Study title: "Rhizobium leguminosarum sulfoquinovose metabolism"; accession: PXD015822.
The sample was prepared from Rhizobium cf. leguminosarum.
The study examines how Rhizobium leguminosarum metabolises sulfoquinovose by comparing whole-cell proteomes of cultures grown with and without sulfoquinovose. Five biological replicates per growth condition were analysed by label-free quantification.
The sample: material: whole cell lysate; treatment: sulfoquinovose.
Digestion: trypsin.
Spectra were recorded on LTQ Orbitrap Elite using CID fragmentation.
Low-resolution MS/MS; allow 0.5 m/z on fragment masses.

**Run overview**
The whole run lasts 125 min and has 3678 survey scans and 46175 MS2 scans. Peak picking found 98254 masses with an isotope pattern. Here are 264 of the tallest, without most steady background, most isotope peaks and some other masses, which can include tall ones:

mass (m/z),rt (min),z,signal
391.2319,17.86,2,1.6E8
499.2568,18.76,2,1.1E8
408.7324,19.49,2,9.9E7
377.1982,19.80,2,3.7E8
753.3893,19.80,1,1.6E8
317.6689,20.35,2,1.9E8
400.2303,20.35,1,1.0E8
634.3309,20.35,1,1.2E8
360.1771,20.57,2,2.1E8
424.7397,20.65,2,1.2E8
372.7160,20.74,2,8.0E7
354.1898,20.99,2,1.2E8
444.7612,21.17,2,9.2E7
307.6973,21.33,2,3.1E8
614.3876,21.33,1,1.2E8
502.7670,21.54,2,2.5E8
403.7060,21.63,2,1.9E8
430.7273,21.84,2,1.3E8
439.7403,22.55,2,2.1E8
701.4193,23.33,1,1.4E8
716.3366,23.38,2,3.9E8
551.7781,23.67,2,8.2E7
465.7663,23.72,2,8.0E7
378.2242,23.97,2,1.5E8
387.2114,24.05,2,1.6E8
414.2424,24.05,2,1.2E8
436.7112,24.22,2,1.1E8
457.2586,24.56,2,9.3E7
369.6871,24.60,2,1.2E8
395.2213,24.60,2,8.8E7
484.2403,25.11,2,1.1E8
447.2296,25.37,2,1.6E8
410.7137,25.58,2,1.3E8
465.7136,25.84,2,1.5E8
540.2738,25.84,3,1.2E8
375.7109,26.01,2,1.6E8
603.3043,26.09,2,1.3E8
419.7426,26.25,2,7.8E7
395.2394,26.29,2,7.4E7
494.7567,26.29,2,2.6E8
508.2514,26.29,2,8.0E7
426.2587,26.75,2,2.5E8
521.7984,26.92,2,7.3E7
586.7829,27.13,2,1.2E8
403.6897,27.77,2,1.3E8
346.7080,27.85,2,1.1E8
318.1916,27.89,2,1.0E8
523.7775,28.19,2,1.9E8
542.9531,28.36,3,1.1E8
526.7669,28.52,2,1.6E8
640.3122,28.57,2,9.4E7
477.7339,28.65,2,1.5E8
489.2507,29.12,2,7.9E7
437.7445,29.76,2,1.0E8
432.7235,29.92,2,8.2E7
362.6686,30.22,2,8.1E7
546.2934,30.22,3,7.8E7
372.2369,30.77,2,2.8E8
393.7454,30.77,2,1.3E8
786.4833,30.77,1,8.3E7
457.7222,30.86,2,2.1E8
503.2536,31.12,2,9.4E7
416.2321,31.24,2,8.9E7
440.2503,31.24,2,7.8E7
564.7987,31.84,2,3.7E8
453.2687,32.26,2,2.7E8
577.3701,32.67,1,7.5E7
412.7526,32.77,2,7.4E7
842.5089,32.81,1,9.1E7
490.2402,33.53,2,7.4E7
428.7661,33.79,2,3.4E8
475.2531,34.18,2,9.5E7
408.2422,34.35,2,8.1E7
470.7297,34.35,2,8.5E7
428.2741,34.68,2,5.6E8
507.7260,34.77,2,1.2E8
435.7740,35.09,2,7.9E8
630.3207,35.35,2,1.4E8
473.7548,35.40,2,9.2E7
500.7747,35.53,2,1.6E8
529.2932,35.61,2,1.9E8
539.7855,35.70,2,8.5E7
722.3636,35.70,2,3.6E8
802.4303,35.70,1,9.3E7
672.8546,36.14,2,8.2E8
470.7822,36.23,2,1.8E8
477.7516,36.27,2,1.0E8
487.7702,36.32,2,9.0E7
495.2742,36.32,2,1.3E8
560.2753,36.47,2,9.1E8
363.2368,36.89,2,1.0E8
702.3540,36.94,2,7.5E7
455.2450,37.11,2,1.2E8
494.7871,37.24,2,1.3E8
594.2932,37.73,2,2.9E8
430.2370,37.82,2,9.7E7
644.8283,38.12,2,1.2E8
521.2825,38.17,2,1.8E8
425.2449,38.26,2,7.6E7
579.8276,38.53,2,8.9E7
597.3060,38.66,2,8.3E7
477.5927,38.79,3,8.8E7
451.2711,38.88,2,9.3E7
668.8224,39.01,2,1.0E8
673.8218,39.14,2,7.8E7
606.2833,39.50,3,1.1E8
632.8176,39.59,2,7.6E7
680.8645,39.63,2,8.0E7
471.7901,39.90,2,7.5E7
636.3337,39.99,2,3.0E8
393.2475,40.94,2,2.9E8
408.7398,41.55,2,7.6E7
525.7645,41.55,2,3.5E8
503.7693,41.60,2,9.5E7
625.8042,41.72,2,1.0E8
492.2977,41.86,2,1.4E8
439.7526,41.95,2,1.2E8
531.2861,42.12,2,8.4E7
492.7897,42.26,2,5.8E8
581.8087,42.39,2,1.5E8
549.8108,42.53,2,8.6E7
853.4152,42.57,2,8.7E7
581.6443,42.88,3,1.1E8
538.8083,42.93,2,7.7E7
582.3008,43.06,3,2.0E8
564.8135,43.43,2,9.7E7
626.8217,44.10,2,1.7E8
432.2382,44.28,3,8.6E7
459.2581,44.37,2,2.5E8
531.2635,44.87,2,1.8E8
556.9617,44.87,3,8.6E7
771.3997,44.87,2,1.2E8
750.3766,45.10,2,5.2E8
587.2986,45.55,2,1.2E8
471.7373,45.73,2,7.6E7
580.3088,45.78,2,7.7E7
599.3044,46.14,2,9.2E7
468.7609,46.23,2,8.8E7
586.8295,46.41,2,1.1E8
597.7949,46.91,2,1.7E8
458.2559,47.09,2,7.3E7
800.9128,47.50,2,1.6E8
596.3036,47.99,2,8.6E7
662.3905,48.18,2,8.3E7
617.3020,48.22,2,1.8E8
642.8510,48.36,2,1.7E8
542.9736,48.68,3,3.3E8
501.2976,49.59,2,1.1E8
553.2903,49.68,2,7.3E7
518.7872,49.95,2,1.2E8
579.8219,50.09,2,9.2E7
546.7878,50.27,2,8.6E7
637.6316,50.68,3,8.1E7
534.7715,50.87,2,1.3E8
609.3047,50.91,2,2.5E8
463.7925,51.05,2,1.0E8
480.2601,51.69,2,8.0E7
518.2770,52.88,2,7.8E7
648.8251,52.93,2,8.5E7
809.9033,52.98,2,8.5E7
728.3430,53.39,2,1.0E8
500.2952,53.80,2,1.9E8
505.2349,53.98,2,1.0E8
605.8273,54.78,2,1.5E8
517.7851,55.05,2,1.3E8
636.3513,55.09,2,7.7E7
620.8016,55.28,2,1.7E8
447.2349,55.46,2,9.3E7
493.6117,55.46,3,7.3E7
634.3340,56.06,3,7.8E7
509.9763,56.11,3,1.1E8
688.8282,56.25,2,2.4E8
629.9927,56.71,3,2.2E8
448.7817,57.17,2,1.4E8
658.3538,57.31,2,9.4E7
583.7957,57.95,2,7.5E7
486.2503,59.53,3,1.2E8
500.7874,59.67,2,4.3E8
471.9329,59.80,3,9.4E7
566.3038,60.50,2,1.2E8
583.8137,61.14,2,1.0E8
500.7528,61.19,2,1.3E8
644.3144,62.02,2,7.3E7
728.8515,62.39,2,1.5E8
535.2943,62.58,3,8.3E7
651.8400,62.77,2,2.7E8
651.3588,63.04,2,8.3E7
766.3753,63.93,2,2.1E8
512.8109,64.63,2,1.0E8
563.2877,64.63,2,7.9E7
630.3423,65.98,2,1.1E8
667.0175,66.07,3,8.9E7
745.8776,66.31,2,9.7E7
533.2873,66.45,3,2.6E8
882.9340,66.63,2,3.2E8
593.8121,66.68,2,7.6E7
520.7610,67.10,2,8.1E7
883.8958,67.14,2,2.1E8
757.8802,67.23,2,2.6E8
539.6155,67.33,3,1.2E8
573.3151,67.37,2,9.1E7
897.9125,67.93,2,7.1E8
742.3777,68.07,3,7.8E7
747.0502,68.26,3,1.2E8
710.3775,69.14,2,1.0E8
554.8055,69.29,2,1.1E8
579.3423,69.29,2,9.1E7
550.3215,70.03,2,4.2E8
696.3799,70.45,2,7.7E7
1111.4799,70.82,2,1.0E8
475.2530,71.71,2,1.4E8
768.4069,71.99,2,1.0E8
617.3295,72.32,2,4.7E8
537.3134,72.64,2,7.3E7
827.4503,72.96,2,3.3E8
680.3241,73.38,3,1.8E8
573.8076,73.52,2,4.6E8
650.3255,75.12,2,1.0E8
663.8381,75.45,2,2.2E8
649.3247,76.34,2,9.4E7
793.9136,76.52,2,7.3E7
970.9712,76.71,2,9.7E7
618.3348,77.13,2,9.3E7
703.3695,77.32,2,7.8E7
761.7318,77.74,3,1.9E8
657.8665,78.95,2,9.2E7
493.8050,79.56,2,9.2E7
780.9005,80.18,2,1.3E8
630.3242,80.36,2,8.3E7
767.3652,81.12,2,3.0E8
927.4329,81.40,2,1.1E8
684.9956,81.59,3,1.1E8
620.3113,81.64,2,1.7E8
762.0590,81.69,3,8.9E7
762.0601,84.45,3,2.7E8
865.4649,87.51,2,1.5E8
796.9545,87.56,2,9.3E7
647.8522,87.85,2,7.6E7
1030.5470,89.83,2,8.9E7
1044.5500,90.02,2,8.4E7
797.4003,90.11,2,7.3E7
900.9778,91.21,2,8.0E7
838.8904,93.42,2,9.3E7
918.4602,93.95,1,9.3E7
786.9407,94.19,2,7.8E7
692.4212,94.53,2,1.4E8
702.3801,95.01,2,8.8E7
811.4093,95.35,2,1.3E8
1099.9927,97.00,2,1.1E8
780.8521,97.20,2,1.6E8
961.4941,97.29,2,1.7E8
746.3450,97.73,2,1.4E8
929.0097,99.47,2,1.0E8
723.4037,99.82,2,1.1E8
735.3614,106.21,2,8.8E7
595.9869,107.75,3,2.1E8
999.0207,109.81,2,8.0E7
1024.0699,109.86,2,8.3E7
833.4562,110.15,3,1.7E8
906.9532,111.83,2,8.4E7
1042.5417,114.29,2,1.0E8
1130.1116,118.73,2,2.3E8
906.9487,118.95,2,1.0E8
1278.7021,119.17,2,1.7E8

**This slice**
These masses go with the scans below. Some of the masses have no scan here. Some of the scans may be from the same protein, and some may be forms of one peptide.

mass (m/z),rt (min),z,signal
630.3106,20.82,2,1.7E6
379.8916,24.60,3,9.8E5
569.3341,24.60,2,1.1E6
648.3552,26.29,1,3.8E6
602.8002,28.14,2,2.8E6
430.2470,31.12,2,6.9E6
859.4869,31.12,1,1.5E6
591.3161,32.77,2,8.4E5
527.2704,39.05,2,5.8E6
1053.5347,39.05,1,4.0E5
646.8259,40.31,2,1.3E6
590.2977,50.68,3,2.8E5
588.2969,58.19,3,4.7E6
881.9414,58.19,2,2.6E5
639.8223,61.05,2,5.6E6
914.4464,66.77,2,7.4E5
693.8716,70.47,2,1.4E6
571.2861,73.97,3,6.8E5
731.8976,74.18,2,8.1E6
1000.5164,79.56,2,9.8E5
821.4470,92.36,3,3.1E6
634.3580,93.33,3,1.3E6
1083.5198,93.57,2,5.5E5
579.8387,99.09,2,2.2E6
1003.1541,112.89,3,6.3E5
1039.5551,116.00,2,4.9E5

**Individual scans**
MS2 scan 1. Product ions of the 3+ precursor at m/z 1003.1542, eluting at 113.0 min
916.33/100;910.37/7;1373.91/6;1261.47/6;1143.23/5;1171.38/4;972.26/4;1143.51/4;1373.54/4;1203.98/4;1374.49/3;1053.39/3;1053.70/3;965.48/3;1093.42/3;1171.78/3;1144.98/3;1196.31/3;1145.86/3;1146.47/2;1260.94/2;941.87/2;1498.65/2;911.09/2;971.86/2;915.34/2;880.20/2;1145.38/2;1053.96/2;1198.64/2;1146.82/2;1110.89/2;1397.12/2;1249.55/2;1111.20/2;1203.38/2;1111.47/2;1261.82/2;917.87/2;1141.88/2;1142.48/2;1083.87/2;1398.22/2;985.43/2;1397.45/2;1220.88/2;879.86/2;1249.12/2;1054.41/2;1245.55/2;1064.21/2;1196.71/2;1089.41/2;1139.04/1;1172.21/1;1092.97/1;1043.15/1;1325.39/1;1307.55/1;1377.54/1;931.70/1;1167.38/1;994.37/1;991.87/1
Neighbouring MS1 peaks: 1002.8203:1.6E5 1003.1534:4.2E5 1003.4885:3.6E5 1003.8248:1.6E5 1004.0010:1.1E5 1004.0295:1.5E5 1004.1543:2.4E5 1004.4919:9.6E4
Fragment matches: 1093.42 -> y9, 916.33 -> y16²⁺
Sequences that fit: {"LFPQDDGGAYLAPEILVDVDHSMAFMR": "60%", "LFPQDDGGAYLAPQILVDVDHSMAFMR via the M+1 peak": "30%"}
From: Aldehyde dehydrogenase (A4U53_14865, A0A179BX48, Rhizobium leguminosarum) (or a close relative), if the peptide is right

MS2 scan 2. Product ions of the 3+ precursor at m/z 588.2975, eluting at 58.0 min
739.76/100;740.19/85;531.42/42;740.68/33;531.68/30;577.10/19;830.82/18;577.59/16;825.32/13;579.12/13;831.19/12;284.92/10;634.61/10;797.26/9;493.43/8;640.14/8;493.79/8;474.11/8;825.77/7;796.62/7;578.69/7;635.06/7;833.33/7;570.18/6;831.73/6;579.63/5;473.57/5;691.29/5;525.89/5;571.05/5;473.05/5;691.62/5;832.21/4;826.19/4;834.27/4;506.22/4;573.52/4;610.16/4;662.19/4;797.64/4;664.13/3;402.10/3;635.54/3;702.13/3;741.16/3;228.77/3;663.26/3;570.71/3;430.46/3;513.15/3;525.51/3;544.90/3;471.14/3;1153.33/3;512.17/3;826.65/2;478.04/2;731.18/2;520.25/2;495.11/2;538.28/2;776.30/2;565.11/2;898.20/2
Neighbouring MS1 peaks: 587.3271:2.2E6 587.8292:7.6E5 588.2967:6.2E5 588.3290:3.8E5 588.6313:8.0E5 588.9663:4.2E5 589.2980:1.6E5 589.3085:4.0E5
Fragment matches: 577.10 -> y11²⁺, 634.61 -> y12²⁺, 739.76 -> y14²⁺, 797.26 -> y15²⁺, 531.68 -> y15³⁺, 825.32 -> y16²⁺, 284.92 -> b3
Sequences that fit: {"LGNPLDPDTSLGPMAHK": "99%"}
From: Aldehyde dehydrogenase (A4U53_14865, A0A179BX48, Rhizobium leguminosarum)

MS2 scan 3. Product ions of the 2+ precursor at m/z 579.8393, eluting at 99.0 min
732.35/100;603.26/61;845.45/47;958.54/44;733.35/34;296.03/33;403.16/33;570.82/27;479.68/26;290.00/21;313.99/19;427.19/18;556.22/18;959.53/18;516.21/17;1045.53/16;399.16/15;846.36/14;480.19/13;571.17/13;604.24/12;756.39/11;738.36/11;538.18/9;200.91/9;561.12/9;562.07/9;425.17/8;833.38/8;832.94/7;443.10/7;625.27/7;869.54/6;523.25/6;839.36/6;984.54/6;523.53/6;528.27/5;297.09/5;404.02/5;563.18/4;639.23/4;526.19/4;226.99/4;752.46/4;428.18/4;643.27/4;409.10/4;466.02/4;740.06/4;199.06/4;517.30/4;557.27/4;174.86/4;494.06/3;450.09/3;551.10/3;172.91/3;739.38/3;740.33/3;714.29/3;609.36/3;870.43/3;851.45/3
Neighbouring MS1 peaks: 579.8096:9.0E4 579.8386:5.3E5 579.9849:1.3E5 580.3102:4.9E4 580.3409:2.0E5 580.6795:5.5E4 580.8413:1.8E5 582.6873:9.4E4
Fragment matches: 290.00 -> y2, 403.16 -> y3, 516.21 -> y4, 603.26 -> y5, 732.35 -> y6, 845.45 -> y7, 958.54 -> y8, 479.68 -> y8²⁺, 1045.53 -> y9, 523.25 -> y9²⁺, 200.91 -> b2, 313.99 -> b3, 427.19 -> b4, 556.22 -> b5, 643.27 -> b6, 756.39 -> b7, 869.54 -> b8, 984.54 -> b9, 714.29 -> y6-H2O, 296.03 -> b3-H2O, 538.18 -> b5-H2O, 625.27 -> b6-H2O, 738.36 -> b7-H2O, 851.45 -> b8-H2O, 399.16 -> a4, 528.27 -> a5, 570.82 -> p-H2O²⁺, 404.02 -> y3 iso1, 428.18 -> b4 iso1, 517.30 -> y4 iso1, 557.27 -> b5 iso1, 604.24 -> y5 iso1, 733.35 -> y6 iso1, 739.38 -> b7-H2O iso1, 846.36 -> y7 iso1, 870.43 -> b8 iso1, 959.53 -> y8 iso1
Sequences that fit: {"ISLLESLLDR": "99%"}
From: SAM-dependent methyltransferase (A4A59_13630, A0A154IKZ5, Rhizobium leguminosarum)

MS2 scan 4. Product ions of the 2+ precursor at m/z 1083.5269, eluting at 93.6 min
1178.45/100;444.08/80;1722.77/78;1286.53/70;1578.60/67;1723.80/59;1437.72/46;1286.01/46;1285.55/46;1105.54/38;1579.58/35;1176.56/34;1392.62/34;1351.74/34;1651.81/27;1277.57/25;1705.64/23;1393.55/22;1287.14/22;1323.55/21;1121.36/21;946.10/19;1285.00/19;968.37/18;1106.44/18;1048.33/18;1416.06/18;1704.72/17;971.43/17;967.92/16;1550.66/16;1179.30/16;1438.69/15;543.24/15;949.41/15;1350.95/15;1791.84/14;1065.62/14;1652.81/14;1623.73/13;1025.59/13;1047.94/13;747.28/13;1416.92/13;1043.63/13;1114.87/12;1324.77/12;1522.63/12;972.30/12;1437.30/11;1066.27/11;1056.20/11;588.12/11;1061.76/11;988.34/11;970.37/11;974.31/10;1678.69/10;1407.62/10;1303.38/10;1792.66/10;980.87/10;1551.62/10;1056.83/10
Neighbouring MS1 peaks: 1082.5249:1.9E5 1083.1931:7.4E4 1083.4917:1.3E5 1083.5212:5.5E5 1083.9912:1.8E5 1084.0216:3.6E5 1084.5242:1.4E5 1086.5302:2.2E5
Fragment matches: 444.08 -> y4, 543.24 -> y5, 1105.54 -> y10, 1176.56 -> y11, 1323.55 -> y12, 1437.72 -> y13, 1550.66 -> y14, 1651.81 -> y15, 1623.73 -> b16, 1722.77 -> b17, 1704.72 -> b17-H2O, 1705.64 -> b17-NH3, 1791.84 -> a18, 1106.44 -> y10 iso1, 1438.69 -> y13 iso1, 1551.62 -> y14 iso1, 1652.81 -> y15 iso1, 1723.80 -> b17 iso1
Sequences that fit: {"N(deam)GADGVTLNFAGEQTFVPAEK": "85%", "another sequence or form": "15%"}
From: 2-dehydro-3-deoxygluconokinase (A4U53_02620, A0A179BS61, Rhizobium leguminosarum)

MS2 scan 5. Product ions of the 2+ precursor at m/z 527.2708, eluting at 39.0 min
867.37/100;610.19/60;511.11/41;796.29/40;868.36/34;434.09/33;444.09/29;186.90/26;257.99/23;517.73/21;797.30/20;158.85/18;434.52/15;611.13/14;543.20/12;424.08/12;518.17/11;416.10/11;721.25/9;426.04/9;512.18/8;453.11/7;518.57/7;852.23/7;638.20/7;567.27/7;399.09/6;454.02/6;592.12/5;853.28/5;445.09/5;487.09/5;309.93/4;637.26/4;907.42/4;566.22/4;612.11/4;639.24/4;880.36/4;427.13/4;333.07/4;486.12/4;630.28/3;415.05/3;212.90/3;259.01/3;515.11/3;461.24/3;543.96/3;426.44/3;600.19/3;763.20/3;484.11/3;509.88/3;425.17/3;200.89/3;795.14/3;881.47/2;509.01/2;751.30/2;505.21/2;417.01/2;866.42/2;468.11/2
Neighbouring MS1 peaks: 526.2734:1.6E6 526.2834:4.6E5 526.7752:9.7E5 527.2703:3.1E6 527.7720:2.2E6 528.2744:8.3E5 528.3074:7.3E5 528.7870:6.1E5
Fragment matches: 424.08 -> y3, 511.11 -> y4, 610.19 -> y5, 796.29 -> y6, 867.37 -> y7, 434.09 -> y7²⁺, 186.90 -> b2, 257.99 -> b3, 444.09 -> b4, 543.20 -> b5, 630.28 -> b6, 907.42 -> b8, 592.12 -> y5-H2O, 426.04 -> b4-H2O, 416.10 -> a4, 518.17 -> p-H2O²⁺, 425.17 -> y3 iso1, 445.09 -> b4 iso1, 512.18 -> y4 iso1, 611.13 -> y5 iso1, 797.30 -> y6 iso1, 868.36 -> y7 iso1
Sequences that fit: {"SVAWVSNYK": "99%"}
From: Aldehyde dehydrogenase (A4U53_14865, A0A179BX48, Rhizobium leguminosarum)

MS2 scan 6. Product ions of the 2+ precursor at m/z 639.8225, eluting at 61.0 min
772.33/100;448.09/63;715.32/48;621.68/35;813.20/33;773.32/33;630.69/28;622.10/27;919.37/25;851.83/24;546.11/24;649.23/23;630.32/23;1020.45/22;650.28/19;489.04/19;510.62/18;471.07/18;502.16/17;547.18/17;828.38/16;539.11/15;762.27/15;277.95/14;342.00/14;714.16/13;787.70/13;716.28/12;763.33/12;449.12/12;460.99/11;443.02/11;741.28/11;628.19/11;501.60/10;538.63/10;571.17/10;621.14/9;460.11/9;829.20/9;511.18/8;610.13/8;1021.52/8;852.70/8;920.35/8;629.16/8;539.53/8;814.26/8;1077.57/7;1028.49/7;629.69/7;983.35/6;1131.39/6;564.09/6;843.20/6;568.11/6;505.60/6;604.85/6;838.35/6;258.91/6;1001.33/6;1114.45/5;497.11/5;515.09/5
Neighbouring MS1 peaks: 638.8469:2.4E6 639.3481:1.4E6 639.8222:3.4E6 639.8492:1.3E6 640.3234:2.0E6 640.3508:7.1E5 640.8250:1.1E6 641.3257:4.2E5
Fragment matches: 277.95 -> y2, 448.09 -> y4, 547.18 -> y5, 715.32 -> y7, 772.33 -> y8, 919.37 -> y9, 460.11 -> y9²⁺, 1020.45 -> y10, 510.62 -> y10²⁺, 258.91 -> b2, 564.09 -> b5, 1001.33 -> b10, 1131.39 -> y11-H2O, 342.00 -> b3-H2O, 489.04 -> b4-H2O, 546.11 -> b5-H2O, 714.16 -> b7-H2O, 813.20 -> b8-H2O, 983.35 -> b10-H2O, 1114.45 -> b11-H2O, 630.69 -> p-H2O²⁺, 449.12 -> y4 iso1, 716.28 -> y7 iso1, 773.32 -> y8 iso1, 920.35 -> y9 iso1, 1021.52 -> y10 iso1
Sequences that fit: {"EETFGPAVGIMK": "99%"}
From: Aldehyde dehydrogenase (A4U53_14865, A0A179BX48, Rhizobium leguminosarum)

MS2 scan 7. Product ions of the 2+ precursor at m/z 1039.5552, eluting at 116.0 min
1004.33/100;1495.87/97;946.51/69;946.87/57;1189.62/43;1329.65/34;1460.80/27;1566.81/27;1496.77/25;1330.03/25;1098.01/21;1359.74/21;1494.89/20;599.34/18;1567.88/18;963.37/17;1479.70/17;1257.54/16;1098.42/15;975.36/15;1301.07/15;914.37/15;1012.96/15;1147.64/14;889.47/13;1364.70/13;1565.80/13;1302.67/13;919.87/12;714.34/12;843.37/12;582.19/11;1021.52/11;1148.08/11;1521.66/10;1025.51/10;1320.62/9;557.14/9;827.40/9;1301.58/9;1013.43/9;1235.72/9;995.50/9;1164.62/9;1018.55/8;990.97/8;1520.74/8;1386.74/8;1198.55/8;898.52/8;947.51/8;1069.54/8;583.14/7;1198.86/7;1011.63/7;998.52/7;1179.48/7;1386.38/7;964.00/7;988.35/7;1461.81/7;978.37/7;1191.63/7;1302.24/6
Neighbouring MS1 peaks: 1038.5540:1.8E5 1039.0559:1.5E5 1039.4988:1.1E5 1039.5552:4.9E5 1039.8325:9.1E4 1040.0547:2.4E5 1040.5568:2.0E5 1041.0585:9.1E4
Fragment matches: 599.34 -> y5, 714.34 -> y6, 843.37 -> y7, 914.37 -> y8, 1189.62 -> y10, 1302.67 -> y11, 1359.74 -> y12, 1460.80 -> y13, 889.47 -> b8, 1164.62 -> b10, 1235.72 -> b11, 1364.70 -> b12, 1479.70 -> b13, 1025.51 -> y9-NH3, 1018.55 -> b9-H2O, 1147.64 -> b10-NH3
Sequences that fit: {"YLDLITGLFQAEDPEILK": "90%"}
From: Chromosomal replication initiator protein DnaA (dnaA, A0A1S9GXK5, Rhizobium laguerreae)

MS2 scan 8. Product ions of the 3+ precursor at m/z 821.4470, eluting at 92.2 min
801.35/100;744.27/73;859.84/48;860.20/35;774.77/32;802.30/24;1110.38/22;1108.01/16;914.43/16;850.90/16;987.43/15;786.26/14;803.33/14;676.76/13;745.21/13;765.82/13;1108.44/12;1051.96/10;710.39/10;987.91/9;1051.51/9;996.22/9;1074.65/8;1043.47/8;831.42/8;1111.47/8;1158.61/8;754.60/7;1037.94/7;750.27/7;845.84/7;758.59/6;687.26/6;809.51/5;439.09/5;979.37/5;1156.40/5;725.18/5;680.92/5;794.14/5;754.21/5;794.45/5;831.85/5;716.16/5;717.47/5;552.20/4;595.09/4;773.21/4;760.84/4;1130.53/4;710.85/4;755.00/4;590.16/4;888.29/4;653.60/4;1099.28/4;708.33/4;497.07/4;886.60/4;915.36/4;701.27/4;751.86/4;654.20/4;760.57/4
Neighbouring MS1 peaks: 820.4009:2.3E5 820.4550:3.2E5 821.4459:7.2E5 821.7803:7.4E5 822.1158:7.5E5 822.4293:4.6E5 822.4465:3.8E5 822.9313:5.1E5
Fragment matches: 590.16 -> y6, 744.27 -> y8, 801.35 -> y9, 914.43 -> y10, 1043.47 -> y11, 676.76 -> y14²⁺, 1130.53 -> y23²⁺, 1110.38 -> b11, 710.39 -> b14²⁺, 774.77 -> b15²⁺, 831.42 -> b16²⁺, 859.84 -> b17²⁺, 987.43 -> b20²⁺, 1051.96 -> b22²⁺, 1108.01 -> b23²⁺, 1158.61 -> b24²⁺, 765.82 -> b15-H2O²⁺, 850.90 -> b17-H2O²⁺, 745.21 -> y8 iso1, 802.30 -> y9 iso1, 915.36 -> y10 iso1, 1111.47 -> b11 iso1
Sequences that fit: {"MASVVDIHSGLPVLELGPGTGAITK": "99%"}
From: SAM-dependent methyltransferase (A4A59_13630, A0A154IKZ5, Rhizobium leguminosarum)

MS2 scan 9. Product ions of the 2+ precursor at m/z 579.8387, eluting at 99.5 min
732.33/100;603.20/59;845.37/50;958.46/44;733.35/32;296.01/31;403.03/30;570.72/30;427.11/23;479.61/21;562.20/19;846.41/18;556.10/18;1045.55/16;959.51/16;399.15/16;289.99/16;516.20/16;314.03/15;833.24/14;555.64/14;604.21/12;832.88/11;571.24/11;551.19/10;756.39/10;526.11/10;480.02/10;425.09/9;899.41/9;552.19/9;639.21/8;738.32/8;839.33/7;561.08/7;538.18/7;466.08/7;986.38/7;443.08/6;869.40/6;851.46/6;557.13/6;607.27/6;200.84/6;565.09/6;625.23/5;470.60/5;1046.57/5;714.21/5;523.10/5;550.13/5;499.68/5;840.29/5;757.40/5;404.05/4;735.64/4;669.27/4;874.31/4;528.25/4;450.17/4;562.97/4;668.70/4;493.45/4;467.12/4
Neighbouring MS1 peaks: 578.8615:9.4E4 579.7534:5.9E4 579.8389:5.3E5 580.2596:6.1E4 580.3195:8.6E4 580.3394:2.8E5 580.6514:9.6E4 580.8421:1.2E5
The same precursor as scan 3. Recurring here: that scan's y3, y4, y5, y6, y7, y8, y8²⁺ and y9.
Fragment matches: 289.99 -> y2, 403.03 -> y3, 516.20 -> y4, 603.20 -> y5, 732.33 -> y6, 845.37 -> y7, 958.46 -> y8, 479.61 -> y8²⁺, 1045.55 -> y9, 314.03 -> b3, 427.11 -> b4, 556.10 -> b5, 756.39 -> b7, 869.40 -> b8, 714.21 -> y6-H2O, 296.01 -> b3-H2O, 538.18 -> b5-H2O, 625.23 -> b6-H2O, 738.32 -> b7-H2O, 851.46 -> b8-H2O, 399.15 -> a4, 528.25 -> a5, 570.72 -> p-H2O²⁺, 404.05 -> y3 iso1, 557.13 -> b5 iso1, 604.21 -> y5 iso1, 733.35 -> y6 iso1, 757.40 -> b7 iso1, 846.41 -> y7 iso1, 959.51 -> y8 iso1, 1046.57 -> y9 iso1
Sequences that fit: {"ISLLESLLDR": "99%"}
From: SAM-dependent methyltransferase (A4A59_13630, A0A154IKZ5, Rhizobium leguminosarum)

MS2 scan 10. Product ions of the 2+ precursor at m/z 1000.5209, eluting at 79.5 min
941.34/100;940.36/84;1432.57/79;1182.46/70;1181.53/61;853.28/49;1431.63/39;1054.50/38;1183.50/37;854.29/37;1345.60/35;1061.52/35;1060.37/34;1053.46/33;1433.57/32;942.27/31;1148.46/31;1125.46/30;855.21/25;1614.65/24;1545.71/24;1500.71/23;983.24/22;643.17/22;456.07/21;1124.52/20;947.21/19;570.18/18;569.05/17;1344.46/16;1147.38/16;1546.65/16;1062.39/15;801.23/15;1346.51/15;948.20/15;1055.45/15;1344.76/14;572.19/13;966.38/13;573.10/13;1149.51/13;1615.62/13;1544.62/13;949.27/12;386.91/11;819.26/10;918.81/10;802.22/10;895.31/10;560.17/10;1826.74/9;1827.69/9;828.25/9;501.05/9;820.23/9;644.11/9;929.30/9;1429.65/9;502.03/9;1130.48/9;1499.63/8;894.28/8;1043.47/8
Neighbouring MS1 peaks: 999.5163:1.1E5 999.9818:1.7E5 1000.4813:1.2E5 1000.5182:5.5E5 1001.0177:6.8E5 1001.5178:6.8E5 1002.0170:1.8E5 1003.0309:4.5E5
Fragment matches: 501.05 -> y4, 572.19 -> y5, 643.17 -> y6, 853.28 -> y8, 940.36 -> y9, 1053.46 -> y10, 1124.52 -> y11, 1181.53 -> y12, 1344.46 -> y13, 1431.63 -> y14, 1544.62 -> y15, 456.07 -> b4, 569.05 -> b5, 819.26 -> b7, 947.21 -> b9, 1060.37 -> b10, 1147.38 -> b11, 1499.63 -> b15, 801.23 -> b7-H2O, 929.30 -> b9-H2O, 1043.47 -> b10-NH3, 1130.48 -> b11-NH3, 644.11 -> y6 iso1
Sequences that fit: {"PMVQISYGAISPIAANPDR": "99%"}
From: SAM-dependent methyltransferase (A4A59_13630, A0A154IKZ5, Rhizobium leguminosarum)

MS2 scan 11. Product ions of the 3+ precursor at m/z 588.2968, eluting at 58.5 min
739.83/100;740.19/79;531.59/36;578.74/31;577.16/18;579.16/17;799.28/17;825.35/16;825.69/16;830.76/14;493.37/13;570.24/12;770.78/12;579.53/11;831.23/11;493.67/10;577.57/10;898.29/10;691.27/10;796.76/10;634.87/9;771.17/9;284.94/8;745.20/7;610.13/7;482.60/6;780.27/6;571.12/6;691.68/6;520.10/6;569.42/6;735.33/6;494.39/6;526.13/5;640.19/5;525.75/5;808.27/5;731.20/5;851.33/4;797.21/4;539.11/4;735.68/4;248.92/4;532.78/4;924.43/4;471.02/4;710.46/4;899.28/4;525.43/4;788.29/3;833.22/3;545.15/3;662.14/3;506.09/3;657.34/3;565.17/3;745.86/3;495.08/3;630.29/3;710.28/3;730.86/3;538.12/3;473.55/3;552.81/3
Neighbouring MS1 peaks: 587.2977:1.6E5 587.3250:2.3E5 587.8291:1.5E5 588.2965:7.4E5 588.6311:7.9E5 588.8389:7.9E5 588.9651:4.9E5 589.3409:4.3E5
The same precursor as scan 2. Shared peaks include that scan's y11²⁺, y12²⁺, y14²⁺, y15³⁺ and y16²⁺.
Fragment matches: 640.19 -> y6, 577.16 -> y11²⁺, 634.87 -> y12²⁺, 691.27 -> y13²⁺, 739.83 -> y14²⁺, 493.67 -> y14³⁺, 796.76 -> y15²⁺, 531.59 -> y15³⁺, 825.35 -> y16²⁺
Sequences that fit: {"LGNPLDPDTSLGPMAHK": "99%"}
From: Aldehyde dehydrogenase (A4U53_14865, A0A179BX48, Rhizobium leguminosarum)

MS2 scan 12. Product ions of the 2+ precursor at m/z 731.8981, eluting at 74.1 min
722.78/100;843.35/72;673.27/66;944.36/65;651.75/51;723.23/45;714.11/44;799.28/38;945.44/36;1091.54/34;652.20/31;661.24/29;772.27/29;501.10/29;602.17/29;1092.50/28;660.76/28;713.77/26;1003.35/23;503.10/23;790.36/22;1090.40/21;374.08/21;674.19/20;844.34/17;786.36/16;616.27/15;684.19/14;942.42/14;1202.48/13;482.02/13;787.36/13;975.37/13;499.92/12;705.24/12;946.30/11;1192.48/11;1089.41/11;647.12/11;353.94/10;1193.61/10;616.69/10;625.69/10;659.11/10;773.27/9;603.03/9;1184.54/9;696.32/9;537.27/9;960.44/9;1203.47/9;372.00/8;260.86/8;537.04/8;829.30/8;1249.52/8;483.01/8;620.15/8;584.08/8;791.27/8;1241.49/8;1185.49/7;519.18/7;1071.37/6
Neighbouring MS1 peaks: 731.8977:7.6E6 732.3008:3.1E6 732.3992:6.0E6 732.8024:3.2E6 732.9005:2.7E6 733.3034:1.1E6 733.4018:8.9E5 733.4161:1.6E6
Fragment matches: 260.86 -> y3, 374.08 -> y4, 503.10 -> y5, 616.27 -> y6, 673.27 -> y7, 786.36 -> y8, 843.35 -> y9, 944.36 -> y10, 1091.54 -> y11, 1192.48 -> y12, 1249.52 -> y13, 660.76 -> y14²⁺, 696.32 -> y15²⁺, 372.00 -> b5, 519.18 -> b6, 620.15 -> b7, 790.36 -> b9, 960.44 -> b11, 1089.41 -> b12, 1202.48 -> b13, 353.94 -> b5-H2O, 501.10 -> b6-H2O, 602.17 -> b7-H2O, 659.11 -> b8-H2O, 772.27 -> b9-H2O, 829.30 -> b10-H2O, 942.42 -> b11-H2O, 1071.37 -> b12-H2O, 1184.54 -> b13-H2O, 1241.49 -> b14-H2O, 722.78 -> p-H2O²⁺, 603.03 -> b7-H2O iso1, 674.19 -> y7 iso1, 773.27 -> b9-H2O iso1, 791.27 -> b9 iso1, 844.34 -> y9 iso1, 945.44 -> y10 iso1, 1092.50 -> y11 iso1, 1185.49 -> b13-H2O iso1, 1193.61 -> y12 iso1, 1203.47 -> b13 iso1
Sequences that fit: {"AAAGTFTGLGLELGGK": "99%"}
From: Aldehyde dehydrogenase (A4U53_14865, A0A179BX48, Rhizobium leguminosarum)

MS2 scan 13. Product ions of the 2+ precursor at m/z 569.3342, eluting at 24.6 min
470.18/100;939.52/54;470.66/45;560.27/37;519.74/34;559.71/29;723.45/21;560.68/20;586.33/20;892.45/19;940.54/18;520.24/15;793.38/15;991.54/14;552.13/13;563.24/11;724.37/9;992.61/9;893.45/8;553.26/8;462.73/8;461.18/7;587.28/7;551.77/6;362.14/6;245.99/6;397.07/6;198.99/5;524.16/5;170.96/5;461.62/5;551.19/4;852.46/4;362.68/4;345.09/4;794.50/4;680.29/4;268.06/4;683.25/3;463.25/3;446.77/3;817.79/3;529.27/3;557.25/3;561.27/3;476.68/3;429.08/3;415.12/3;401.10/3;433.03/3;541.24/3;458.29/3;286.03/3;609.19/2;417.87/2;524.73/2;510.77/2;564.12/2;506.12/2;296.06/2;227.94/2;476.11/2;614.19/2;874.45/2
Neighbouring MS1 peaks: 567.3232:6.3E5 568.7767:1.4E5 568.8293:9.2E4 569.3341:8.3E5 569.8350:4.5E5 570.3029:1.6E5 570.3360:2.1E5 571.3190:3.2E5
Fragment matches: 458.29 -> y4, 529.27 -> y5, 586.33 -> y6, 723.45 -> y7, 852.46 -> y8, 939.52 -> y9, 470.18 -> y9²⁺, 519.74 -> y10²⁺, 415.12 -> b4, 552.13 -> b5, 609.19 -> b6, 680.29 -> b7, 793.38 -> b8, 892.45 -> b9, 991.54 -> b10, 268.06 -> b3-H2O, 874.45 -> b9-H2O, 560.27 -> p-H2O²⁺, 587.28 -> y6 iso1, 724.37 -> y7 iso1, 794.50 -> b8 iso1, 893.45 -> b9 iso1, 940.54 -> y9 iso1, 992.61 -> b10 iso1
Sequences that fit: {"VVSEHGALVVK": "99%"}
From: 2-dehydro-3-deoxygluconokinase (A4U53_02620, A0A179BS61, Rhizobium leguminosarum)

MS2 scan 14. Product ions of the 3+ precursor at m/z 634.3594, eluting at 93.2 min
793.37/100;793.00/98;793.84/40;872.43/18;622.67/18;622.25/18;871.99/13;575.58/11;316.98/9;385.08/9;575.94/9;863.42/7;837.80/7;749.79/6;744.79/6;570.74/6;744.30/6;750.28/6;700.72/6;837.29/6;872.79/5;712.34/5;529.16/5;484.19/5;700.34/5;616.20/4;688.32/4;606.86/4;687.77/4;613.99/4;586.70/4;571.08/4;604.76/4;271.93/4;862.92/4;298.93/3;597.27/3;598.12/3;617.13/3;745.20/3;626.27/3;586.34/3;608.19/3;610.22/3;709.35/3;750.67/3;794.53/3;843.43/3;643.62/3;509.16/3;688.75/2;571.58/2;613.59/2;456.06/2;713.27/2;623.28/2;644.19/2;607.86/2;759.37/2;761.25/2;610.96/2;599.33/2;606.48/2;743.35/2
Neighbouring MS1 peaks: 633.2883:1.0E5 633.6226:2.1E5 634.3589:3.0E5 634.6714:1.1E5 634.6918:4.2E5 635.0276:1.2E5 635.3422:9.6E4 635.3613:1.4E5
Fragment matches: 385.08 -> y3, 484.19 -> y4, 597.27 -> y5, 712.34 -> y6, 793.37 -> y14²⁺, 872.43 -> y16²⁺, 316.98 -> b4, 761.25 -> b8, 575.94 -> y16-H2O³⁺ or y16-NH3³⁺, 713.27 -> y6 iso1
Sequences that fit: {"ASGTPLPHPAFLDLVPIR": "99%"}
From: 5-hydroxyisourate hydrolase (BA011_13940, A0A1B1CAF7, Rhizobium leguminosarum)

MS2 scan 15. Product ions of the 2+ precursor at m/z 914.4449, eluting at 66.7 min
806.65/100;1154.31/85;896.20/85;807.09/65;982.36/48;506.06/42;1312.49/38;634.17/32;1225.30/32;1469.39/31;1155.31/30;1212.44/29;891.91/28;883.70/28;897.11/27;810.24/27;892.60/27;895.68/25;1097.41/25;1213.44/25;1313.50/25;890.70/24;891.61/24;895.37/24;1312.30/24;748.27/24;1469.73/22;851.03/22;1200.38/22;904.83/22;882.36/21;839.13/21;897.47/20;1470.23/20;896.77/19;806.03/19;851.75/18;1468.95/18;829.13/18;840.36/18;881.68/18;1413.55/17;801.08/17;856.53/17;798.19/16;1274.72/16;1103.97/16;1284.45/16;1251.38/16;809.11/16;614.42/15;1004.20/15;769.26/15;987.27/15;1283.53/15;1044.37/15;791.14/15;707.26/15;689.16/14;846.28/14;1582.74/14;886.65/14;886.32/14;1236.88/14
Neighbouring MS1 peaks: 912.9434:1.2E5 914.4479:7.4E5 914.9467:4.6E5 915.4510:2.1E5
Fragment matches: 506.06 -> y4, 634.17 -> y6, 748.27 -> y7, 895.37 -> y8, 982.36 -> y9, 1097.41 -> y10, 1154.31 -> y11, 1225.30 -> y12, 1312.49 -> y13, 1413.55 -> y14, 707.26 -> y14²⁺, 846.28 -> b9, 1251.38 -> b13, 1469.39 -> b15, 1582.74 -> b16, 1155.31 -> y11 iso1, 1313.50 -> y13 iso1
Sequences that fit: {"VVDTTSAGDSFNGAFLAR": "99%"}
From: 2-dehydro-3-deoxygluconokinase (A4U53_02620, A0A179BS61, Rhizobium leguminosarum)

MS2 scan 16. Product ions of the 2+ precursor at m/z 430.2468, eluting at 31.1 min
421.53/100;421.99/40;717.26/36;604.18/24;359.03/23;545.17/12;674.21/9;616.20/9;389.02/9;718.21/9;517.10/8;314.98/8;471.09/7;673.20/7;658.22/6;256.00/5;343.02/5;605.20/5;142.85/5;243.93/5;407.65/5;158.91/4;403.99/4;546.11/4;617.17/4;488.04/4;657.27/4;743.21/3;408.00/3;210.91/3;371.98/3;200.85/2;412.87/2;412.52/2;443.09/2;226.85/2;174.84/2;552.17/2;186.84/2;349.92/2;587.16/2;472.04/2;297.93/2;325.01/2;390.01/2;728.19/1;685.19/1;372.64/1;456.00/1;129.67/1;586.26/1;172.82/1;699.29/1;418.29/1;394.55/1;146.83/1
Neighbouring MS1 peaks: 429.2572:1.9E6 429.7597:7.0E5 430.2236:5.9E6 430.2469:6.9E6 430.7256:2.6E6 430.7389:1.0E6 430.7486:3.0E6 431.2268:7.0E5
Fragment matches: 403.99 -> y4, 517.10 -> y5, 604.18 -> y6, 717.26 -> y7, 359.03 -> y7²⁺, 142.85 -> b2, 256.00 -> b3, 343.02 -> b4, 421.53 -> p-H2O²⁺, 421.99 -> p-NH3²⁺, 605.20 -> y6 iso1, 718.21 -> y7 iso1
Sequences that fit: {"AALSLDAAK": "98%"}
From: Aldehyde dehydrogenase (A4U53_14865, A0A179BX48, Rhizobium leguminosarum)

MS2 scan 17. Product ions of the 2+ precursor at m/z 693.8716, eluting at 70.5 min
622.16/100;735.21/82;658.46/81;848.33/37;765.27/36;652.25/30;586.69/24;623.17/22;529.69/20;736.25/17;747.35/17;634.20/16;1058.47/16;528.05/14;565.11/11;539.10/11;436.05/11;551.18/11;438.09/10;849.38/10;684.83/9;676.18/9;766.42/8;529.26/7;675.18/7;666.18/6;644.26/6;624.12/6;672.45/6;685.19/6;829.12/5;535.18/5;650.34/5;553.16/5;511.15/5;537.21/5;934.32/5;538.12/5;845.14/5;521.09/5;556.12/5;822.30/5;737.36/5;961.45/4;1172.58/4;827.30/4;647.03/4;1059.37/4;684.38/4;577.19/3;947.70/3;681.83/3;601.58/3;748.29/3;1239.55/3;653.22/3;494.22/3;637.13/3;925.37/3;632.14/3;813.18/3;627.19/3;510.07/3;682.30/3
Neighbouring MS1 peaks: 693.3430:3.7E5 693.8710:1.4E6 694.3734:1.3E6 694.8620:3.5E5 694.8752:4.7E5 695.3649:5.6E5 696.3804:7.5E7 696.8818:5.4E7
Fragment matches: 436.05 -> y3, 565.11 -> y4, 622.16 -> y5, 735.21 -> y6, 848.33 -> y7, 961.45 -> y8, 1058.47 -> y9, 529.69 -> y9²⁺, 1172.58 -> y11, 586.69 -> y11²⁺, 644.26 -> y12²⁺, 539.10 -> b6, 652.25 -> b7, 765.27 -> b8, 822.30 -> b9, 521.09 -> b6-H2O, 634.20 -> b7-H2O, 747.35 -> b8-H2O, 511.15 -> a6, 684.83 -> p-H2O²⁺, 623.17 -> y5 iso1, 653.22 -> b7 iso1, 736.25 -> y6 iso1, 748.29 -> b8-H2O iso1, 766.42 -> b8 iso1, 849.38 -> y7 iso1, 1059.37 -> y9 iso1
Sequences that fit: {"VDGGPILIGENFR": "99%"}
From: 5-hydroxyisourate hydrolase (BA011_13940, A0A1B1CAF7, Rhizobium leguminosarum)

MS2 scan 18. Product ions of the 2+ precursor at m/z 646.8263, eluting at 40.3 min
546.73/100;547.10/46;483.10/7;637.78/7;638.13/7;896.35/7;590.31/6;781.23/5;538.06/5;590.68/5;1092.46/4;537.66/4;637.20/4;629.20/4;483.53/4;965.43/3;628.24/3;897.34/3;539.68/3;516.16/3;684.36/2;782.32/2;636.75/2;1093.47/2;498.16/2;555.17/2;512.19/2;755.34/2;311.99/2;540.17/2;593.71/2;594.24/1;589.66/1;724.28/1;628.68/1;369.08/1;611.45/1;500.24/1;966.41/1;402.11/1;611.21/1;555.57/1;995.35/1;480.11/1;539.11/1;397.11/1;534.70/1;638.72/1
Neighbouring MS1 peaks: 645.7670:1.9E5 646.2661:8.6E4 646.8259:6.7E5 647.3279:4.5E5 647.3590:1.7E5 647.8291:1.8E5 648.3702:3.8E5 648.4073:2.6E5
Fragment matches: 538.06 -> y4, 637.20 -> y5, 781.23 -> y7, 896.35 -> y8, 1092.46 -> y10, 546.73 -> y10²⁺, 590.31 -> y11²⁺, 628.24 -> a7, 637.78 -> p-H2O²⁺, 539.11 -> y4 iso1, 782.32 -> y7 iso1, 897.34 -> y8 iso1, 1093.47 -> y10 iso1
Sequences that fit: {"ISPVDGSVYAER": "99%"}
From: Aldehyde dehydrogenase (A4U53_14865, A0A179BX48, Rhizobium leguminosarum)

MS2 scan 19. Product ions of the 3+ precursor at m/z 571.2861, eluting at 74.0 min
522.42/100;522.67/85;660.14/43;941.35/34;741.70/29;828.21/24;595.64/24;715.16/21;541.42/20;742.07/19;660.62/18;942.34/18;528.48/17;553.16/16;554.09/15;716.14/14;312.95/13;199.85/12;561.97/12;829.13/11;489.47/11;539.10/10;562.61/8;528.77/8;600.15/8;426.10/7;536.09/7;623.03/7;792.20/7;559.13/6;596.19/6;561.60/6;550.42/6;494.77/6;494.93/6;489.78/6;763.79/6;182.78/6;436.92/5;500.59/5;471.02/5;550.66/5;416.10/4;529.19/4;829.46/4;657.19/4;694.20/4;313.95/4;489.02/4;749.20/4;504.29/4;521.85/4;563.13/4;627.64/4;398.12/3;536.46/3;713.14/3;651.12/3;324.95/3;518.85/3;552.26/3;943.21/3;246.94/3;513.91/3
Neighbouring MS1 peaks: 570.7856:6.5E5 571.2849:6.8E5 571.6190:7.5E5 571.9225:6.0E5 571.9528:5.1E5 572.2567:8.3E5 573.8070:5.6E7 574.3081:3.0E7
Fragment matches: 694.20 -> y6, 489.78 -> y8²⁺, 539.10 -> y9²⁺, 595.64 -> y10²⁺, 660.14 -> y11²⁺, 741.70 -> y12²⁺, 528.77 -> y13³⁺, 522.42 -> b5, 504.29 -> b5-H2O
Sequences that fit: {"AGTYELVFHAGDYLR": "99%"}
From: 5-hydroxyisourate hydrolase (BA011_13940, A0A1B1CAF7, Rhizobium leguminosarum)

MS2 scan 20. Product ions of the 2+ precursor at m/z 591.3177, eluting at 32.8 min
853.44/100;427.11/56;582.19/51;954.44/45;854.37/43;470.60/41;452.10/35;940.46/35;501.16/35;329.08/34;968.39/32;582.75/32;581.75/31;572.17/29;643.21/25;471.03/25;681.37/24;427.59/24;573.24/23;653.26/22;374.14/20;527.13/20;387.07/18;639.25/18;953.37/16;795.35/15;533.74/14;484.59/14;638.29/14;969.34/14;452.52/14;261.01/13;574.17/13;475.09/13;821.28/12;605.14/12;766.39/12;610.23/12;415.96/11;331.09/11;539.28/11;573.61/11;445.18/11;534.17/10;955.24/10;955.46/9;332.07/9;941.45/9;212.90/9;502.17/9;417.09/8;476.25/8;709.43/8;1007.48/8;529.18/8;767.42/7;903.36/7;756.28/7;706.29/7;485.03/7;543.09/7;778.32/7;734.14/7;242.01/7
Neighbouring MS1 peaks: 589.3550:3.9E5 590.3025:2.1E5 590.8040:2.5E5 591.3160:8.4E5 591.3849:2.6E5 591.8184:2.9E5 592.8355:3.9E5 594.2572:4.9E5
Relative to scan 10, the neutral mass is about 818.41 Da lighter. Recurring here: scan 10's y4, y5, y6, y8 and y9. Moved by the same mass: that scan's b10 to 242.01 (b3 here), b11 to 329.08 (b4 here), b15 to 681.37 (b8 here).
Fragment matches: 387.07 -> y3, 501.16 -> y4, 572.17 -> y5, 643.21 -> y6, 756.28 -> y7, 853.44 -> y8, 427.11 -> y8²⁺, 940.46 -> y9, 470.60 -> y9²⁺, 242.01 -> b3, 329.08 -> b4, 539.28 -> b6, 610.23 -> b7, 681.37 -> b8, 795.35 -> b9, 1007.48 -> b11, 778.32 -> b9-NH3, 582.19 -> p-H2O²⁺, 502.17 -> y4 iso1, 854.37 -> y8 iso1, 941.45 -> y9 iso1
Sequences that fit: {"GAISPIAANPDR": "99%"}
From: SAM-dependent methyltransferase (A4A59_13630, A0A154IKZ5, Rhizobium leguminosarum)

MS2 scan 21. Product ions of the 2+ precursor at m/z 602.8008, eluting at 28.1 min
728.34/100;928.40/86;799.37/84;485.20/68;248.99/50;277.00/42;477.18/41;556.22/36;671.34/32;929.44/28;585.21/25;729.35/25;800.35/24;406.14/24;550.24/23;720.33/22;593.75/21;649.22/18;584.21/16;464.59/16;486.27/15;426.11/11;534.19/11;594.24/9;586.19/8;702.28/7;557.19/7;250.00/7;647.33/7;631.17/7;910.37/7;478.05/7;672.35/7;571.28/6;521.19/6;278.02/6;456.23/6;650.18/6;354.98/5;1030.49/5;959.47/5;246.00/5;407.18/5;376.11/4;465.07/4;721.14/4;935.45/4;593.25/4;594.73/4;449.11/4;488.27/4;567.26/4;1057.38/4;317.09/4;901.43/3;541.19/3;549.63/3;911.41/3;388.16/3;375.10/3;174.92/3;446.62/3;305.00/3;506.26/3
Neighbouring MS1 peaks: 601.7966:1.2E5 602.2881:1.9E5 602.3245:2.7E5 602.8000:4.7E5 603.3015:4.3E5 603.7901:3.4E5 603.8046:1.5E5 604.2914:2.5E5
Fragment matches: 174.92 -> y1, 246.00 -> y2, 317.09 -> y3, 485.20 -> y5, 556.22 -> y6, 671.34 -> y7, 728.34 -> y8, 799.37 -> y9, 928.40 -> y10, 464.59 -> y10²⁺, 521.19 -> y11²⁺, 277.00 -> b2, 406.14 -> b3, 477.18 -> b4, 534.19 -> b5, 649.22 -> b6, 720.33 -> b7, 959.47 -> b10, 1030.49 -> b11, 910.37 -> y10-H2O, 631.17 -> b6-H2O, 702.28 -> b7-H2O, 248.99 -> a2, 449.11 -> a4, 506.26 -> a5, 593.75 -> p-H2O²⁺, 407.18 -> b3 iso1, 478.05 -> b4 iso1, 486.27 -> y5 iso1, 557.19 -> y6 iso1, 650.18 -> b6 iso1, 672.35 -> y7 iso1, 721.14 -> b7 iso1, 729.35 -> y8 iso1, 800.35 -> y9 iso1, 929.44 -> y10 iso1
Sequences that fit: {"YLEAGDAPAAAR": "99%"}
From: 2-dehydro-3-deoxygluconokinase (A4U53_02620, A0A179BS61, Rhizobium leguminosarum)

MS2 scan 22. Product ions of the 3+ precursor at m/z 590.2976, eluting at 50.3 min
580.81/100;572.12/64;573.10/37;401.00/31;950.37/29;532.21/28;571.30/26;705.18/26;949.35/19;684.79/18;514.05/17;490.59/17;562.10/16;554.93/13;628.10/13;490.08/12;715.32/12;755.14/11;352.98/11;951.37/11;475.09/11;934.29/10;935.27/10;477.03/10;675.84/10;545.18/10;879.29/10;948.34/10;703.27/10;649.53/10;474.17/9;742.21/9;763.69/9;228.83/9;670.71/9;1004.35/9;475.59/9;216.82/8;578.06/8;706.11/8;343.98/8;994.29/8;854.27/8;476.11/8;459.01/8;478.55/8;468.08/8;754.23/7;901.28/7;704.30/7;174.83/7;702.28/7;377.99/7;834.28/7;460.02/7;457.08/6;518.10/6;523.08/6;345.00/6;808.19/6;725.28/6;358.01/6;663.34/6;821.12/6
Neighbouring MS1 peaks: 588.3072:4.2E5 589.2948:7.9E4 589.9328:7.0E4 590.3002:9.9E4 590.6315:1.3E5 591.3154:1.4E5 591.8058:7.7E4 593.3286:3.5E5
Fragment matches: 174.83 -> y1, 401.00 -> y3, 571.30 -> y5, 742.21 -> y7, 763.69 -> y14²⁺, 478.55 -> b8²⁺, 628.10 -> b12²⁺, 684.79 -> b13²⁺, 514.05 -> y4 or b9²⁺
Sequences that fit: {"LEC(cam)GHVFLAGNGLPER": "95%"}
From: tRNA (5-methylaminomethyl-2-thiouridine)(34)-methyltransferase MnmD (mnmD, A0A7K3VFY0, Rhizobium leguminosarum)

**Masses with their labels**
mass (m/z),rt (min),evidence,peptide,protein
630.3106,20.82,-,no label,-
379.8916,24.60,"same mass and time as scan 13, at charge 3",VVSEHGALVVK,2-dehydro-3-deoxygluconokinase (A0A179BS61)
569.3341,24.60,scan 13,VVSEHGALVVK,2-dehydro-3-deoxygluconokinase (A0A179BS61)
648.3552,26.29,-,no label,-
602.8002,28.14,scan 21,YLEAGDAPAAAR,2-dehydro-3-deoxygluconokinase (A0A179BS61)
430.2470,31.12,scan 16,AALSLDAAK,Aldehyde dehydrogenase (A0A179BX48)
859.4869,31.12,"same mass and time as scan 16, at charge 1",AALSLDAAK,Aldehyde dehydrogenase (A0A179BX48)
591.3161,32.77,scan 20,GAISPIAANPDR,SAM-dependent methyltransferase (A0A154IKZ5)
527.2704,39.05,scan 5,SVAWVSNYK,Aldehyde dehydrogenase (A0A179BX48)
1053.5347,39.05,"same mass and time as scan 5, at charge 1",SVAWVSNYK,Aldehyde dehydrogenase (A0A179BX48)
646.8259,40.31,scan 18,ISPVDGSVYAER,Aldehyde dehydrogenase (A0A179BX48)
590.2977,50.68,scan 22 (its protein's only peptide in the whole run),LEC(cam)GHVFLAGNGLPER,mnmD (rests on one peptide)
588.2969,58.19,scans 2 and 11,LGNPLDPDTSLGPMAHK,Aldehyde dehydrogenase (A0A179BX48)
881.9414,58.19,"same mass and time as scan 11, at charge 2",LGNPLDPDTSLGPMAHK,Aldehyde dehydrogenase (A0A179BX48)
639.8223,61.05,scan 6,EETFGPAVGIMK,Aldehyde dehydrogenase (A0A179BX48)
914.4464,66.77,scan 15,VVDTTSAGDSFNGAFLAR,2-dehydro-3-deoxygluconokinase (A0A179BS61)
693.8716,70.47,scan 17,VDGGPILIGENFR,5-hydroxyisourate hydrolase (A0A1B1CAF7)
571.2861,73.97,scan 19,AGTYELVFHAGDYLR,5-hydroxyisourate hydrolase (A0A1B1CAF7)
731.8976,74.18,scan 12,AAAGTFTGLGLELGGK,Aldehyde dehydrogenase (A0A179BX48)
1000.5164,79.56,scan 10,PMVQISYGAISPIAANPDR,SAM-dependent methyltransferase (A0A154IKZ5)
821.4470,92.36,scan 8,MASVVDIHSGLPVLELGPGTGAITK,SAM-dependent methyltransferase (A0A154IKZ5)
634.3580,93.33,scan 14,ASGTPLPHPAFLDLVPIR,5-hydroxyisourate hydrolase (A0A1B1CAF7)
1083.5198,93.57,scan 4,N(deam)GADGVTLNFAGEQTFVPAEK,2-dehydro-3-deoxygluconokinase (A0A179BS61)
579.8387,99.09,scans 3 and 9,ISLLESLLDR,SAM-dependent methyltransferase (A0A154IKZ5)
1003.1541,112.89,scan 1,LFPQDDGGAYLAPEILVDVDHSMAFMR (uncertain),"Aldehyde dehydrogenase (A0A179BX48) (or a close relative), if the peptide is right"
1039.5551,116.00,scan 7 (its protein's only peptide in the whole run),YLDLITGLFQAEDPEILK,dnaA (rests on one peptide)

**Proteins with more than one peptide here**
- Scans 2, 5, 6, 11, 12, 16 and 18: 6 peptides of Aldehyde dehydrogenase (A4U53_14865, A0A179BX48, Rhizobium leguminosarum). These scans cover residues 7-27, 218-233, 283-308 and 361-372 of its 461 residues. Scan 1 may belong here too.
- Scans 3, 8, 9, 10 and 20: 4 peptides of SAM-dependent methyltransferase (A4A59_13630, A0A154IKZ5, Rhizobium leguminosarum). These scans cover residues 46-70, 142-151 and 157-175 of its 199 residues.
- Scans 4, 13, 15 and 21: 4 peptides of 2-dehydro-3-deoxygluconokinase (A4U53_02620, A0A179BS61, Rhizobium leguminosarum). These scans cover residues 226-246, 250-279 and 288-298 of its 309 residues.
- Scans 14, 17 and 19: 3 peptides of 5-hydroxyisourate hydrolase (BA011_13940, A0A1B1CAF7, Rhizobium leguminosarum). These scans cover residues 46-91 of its 118 residues.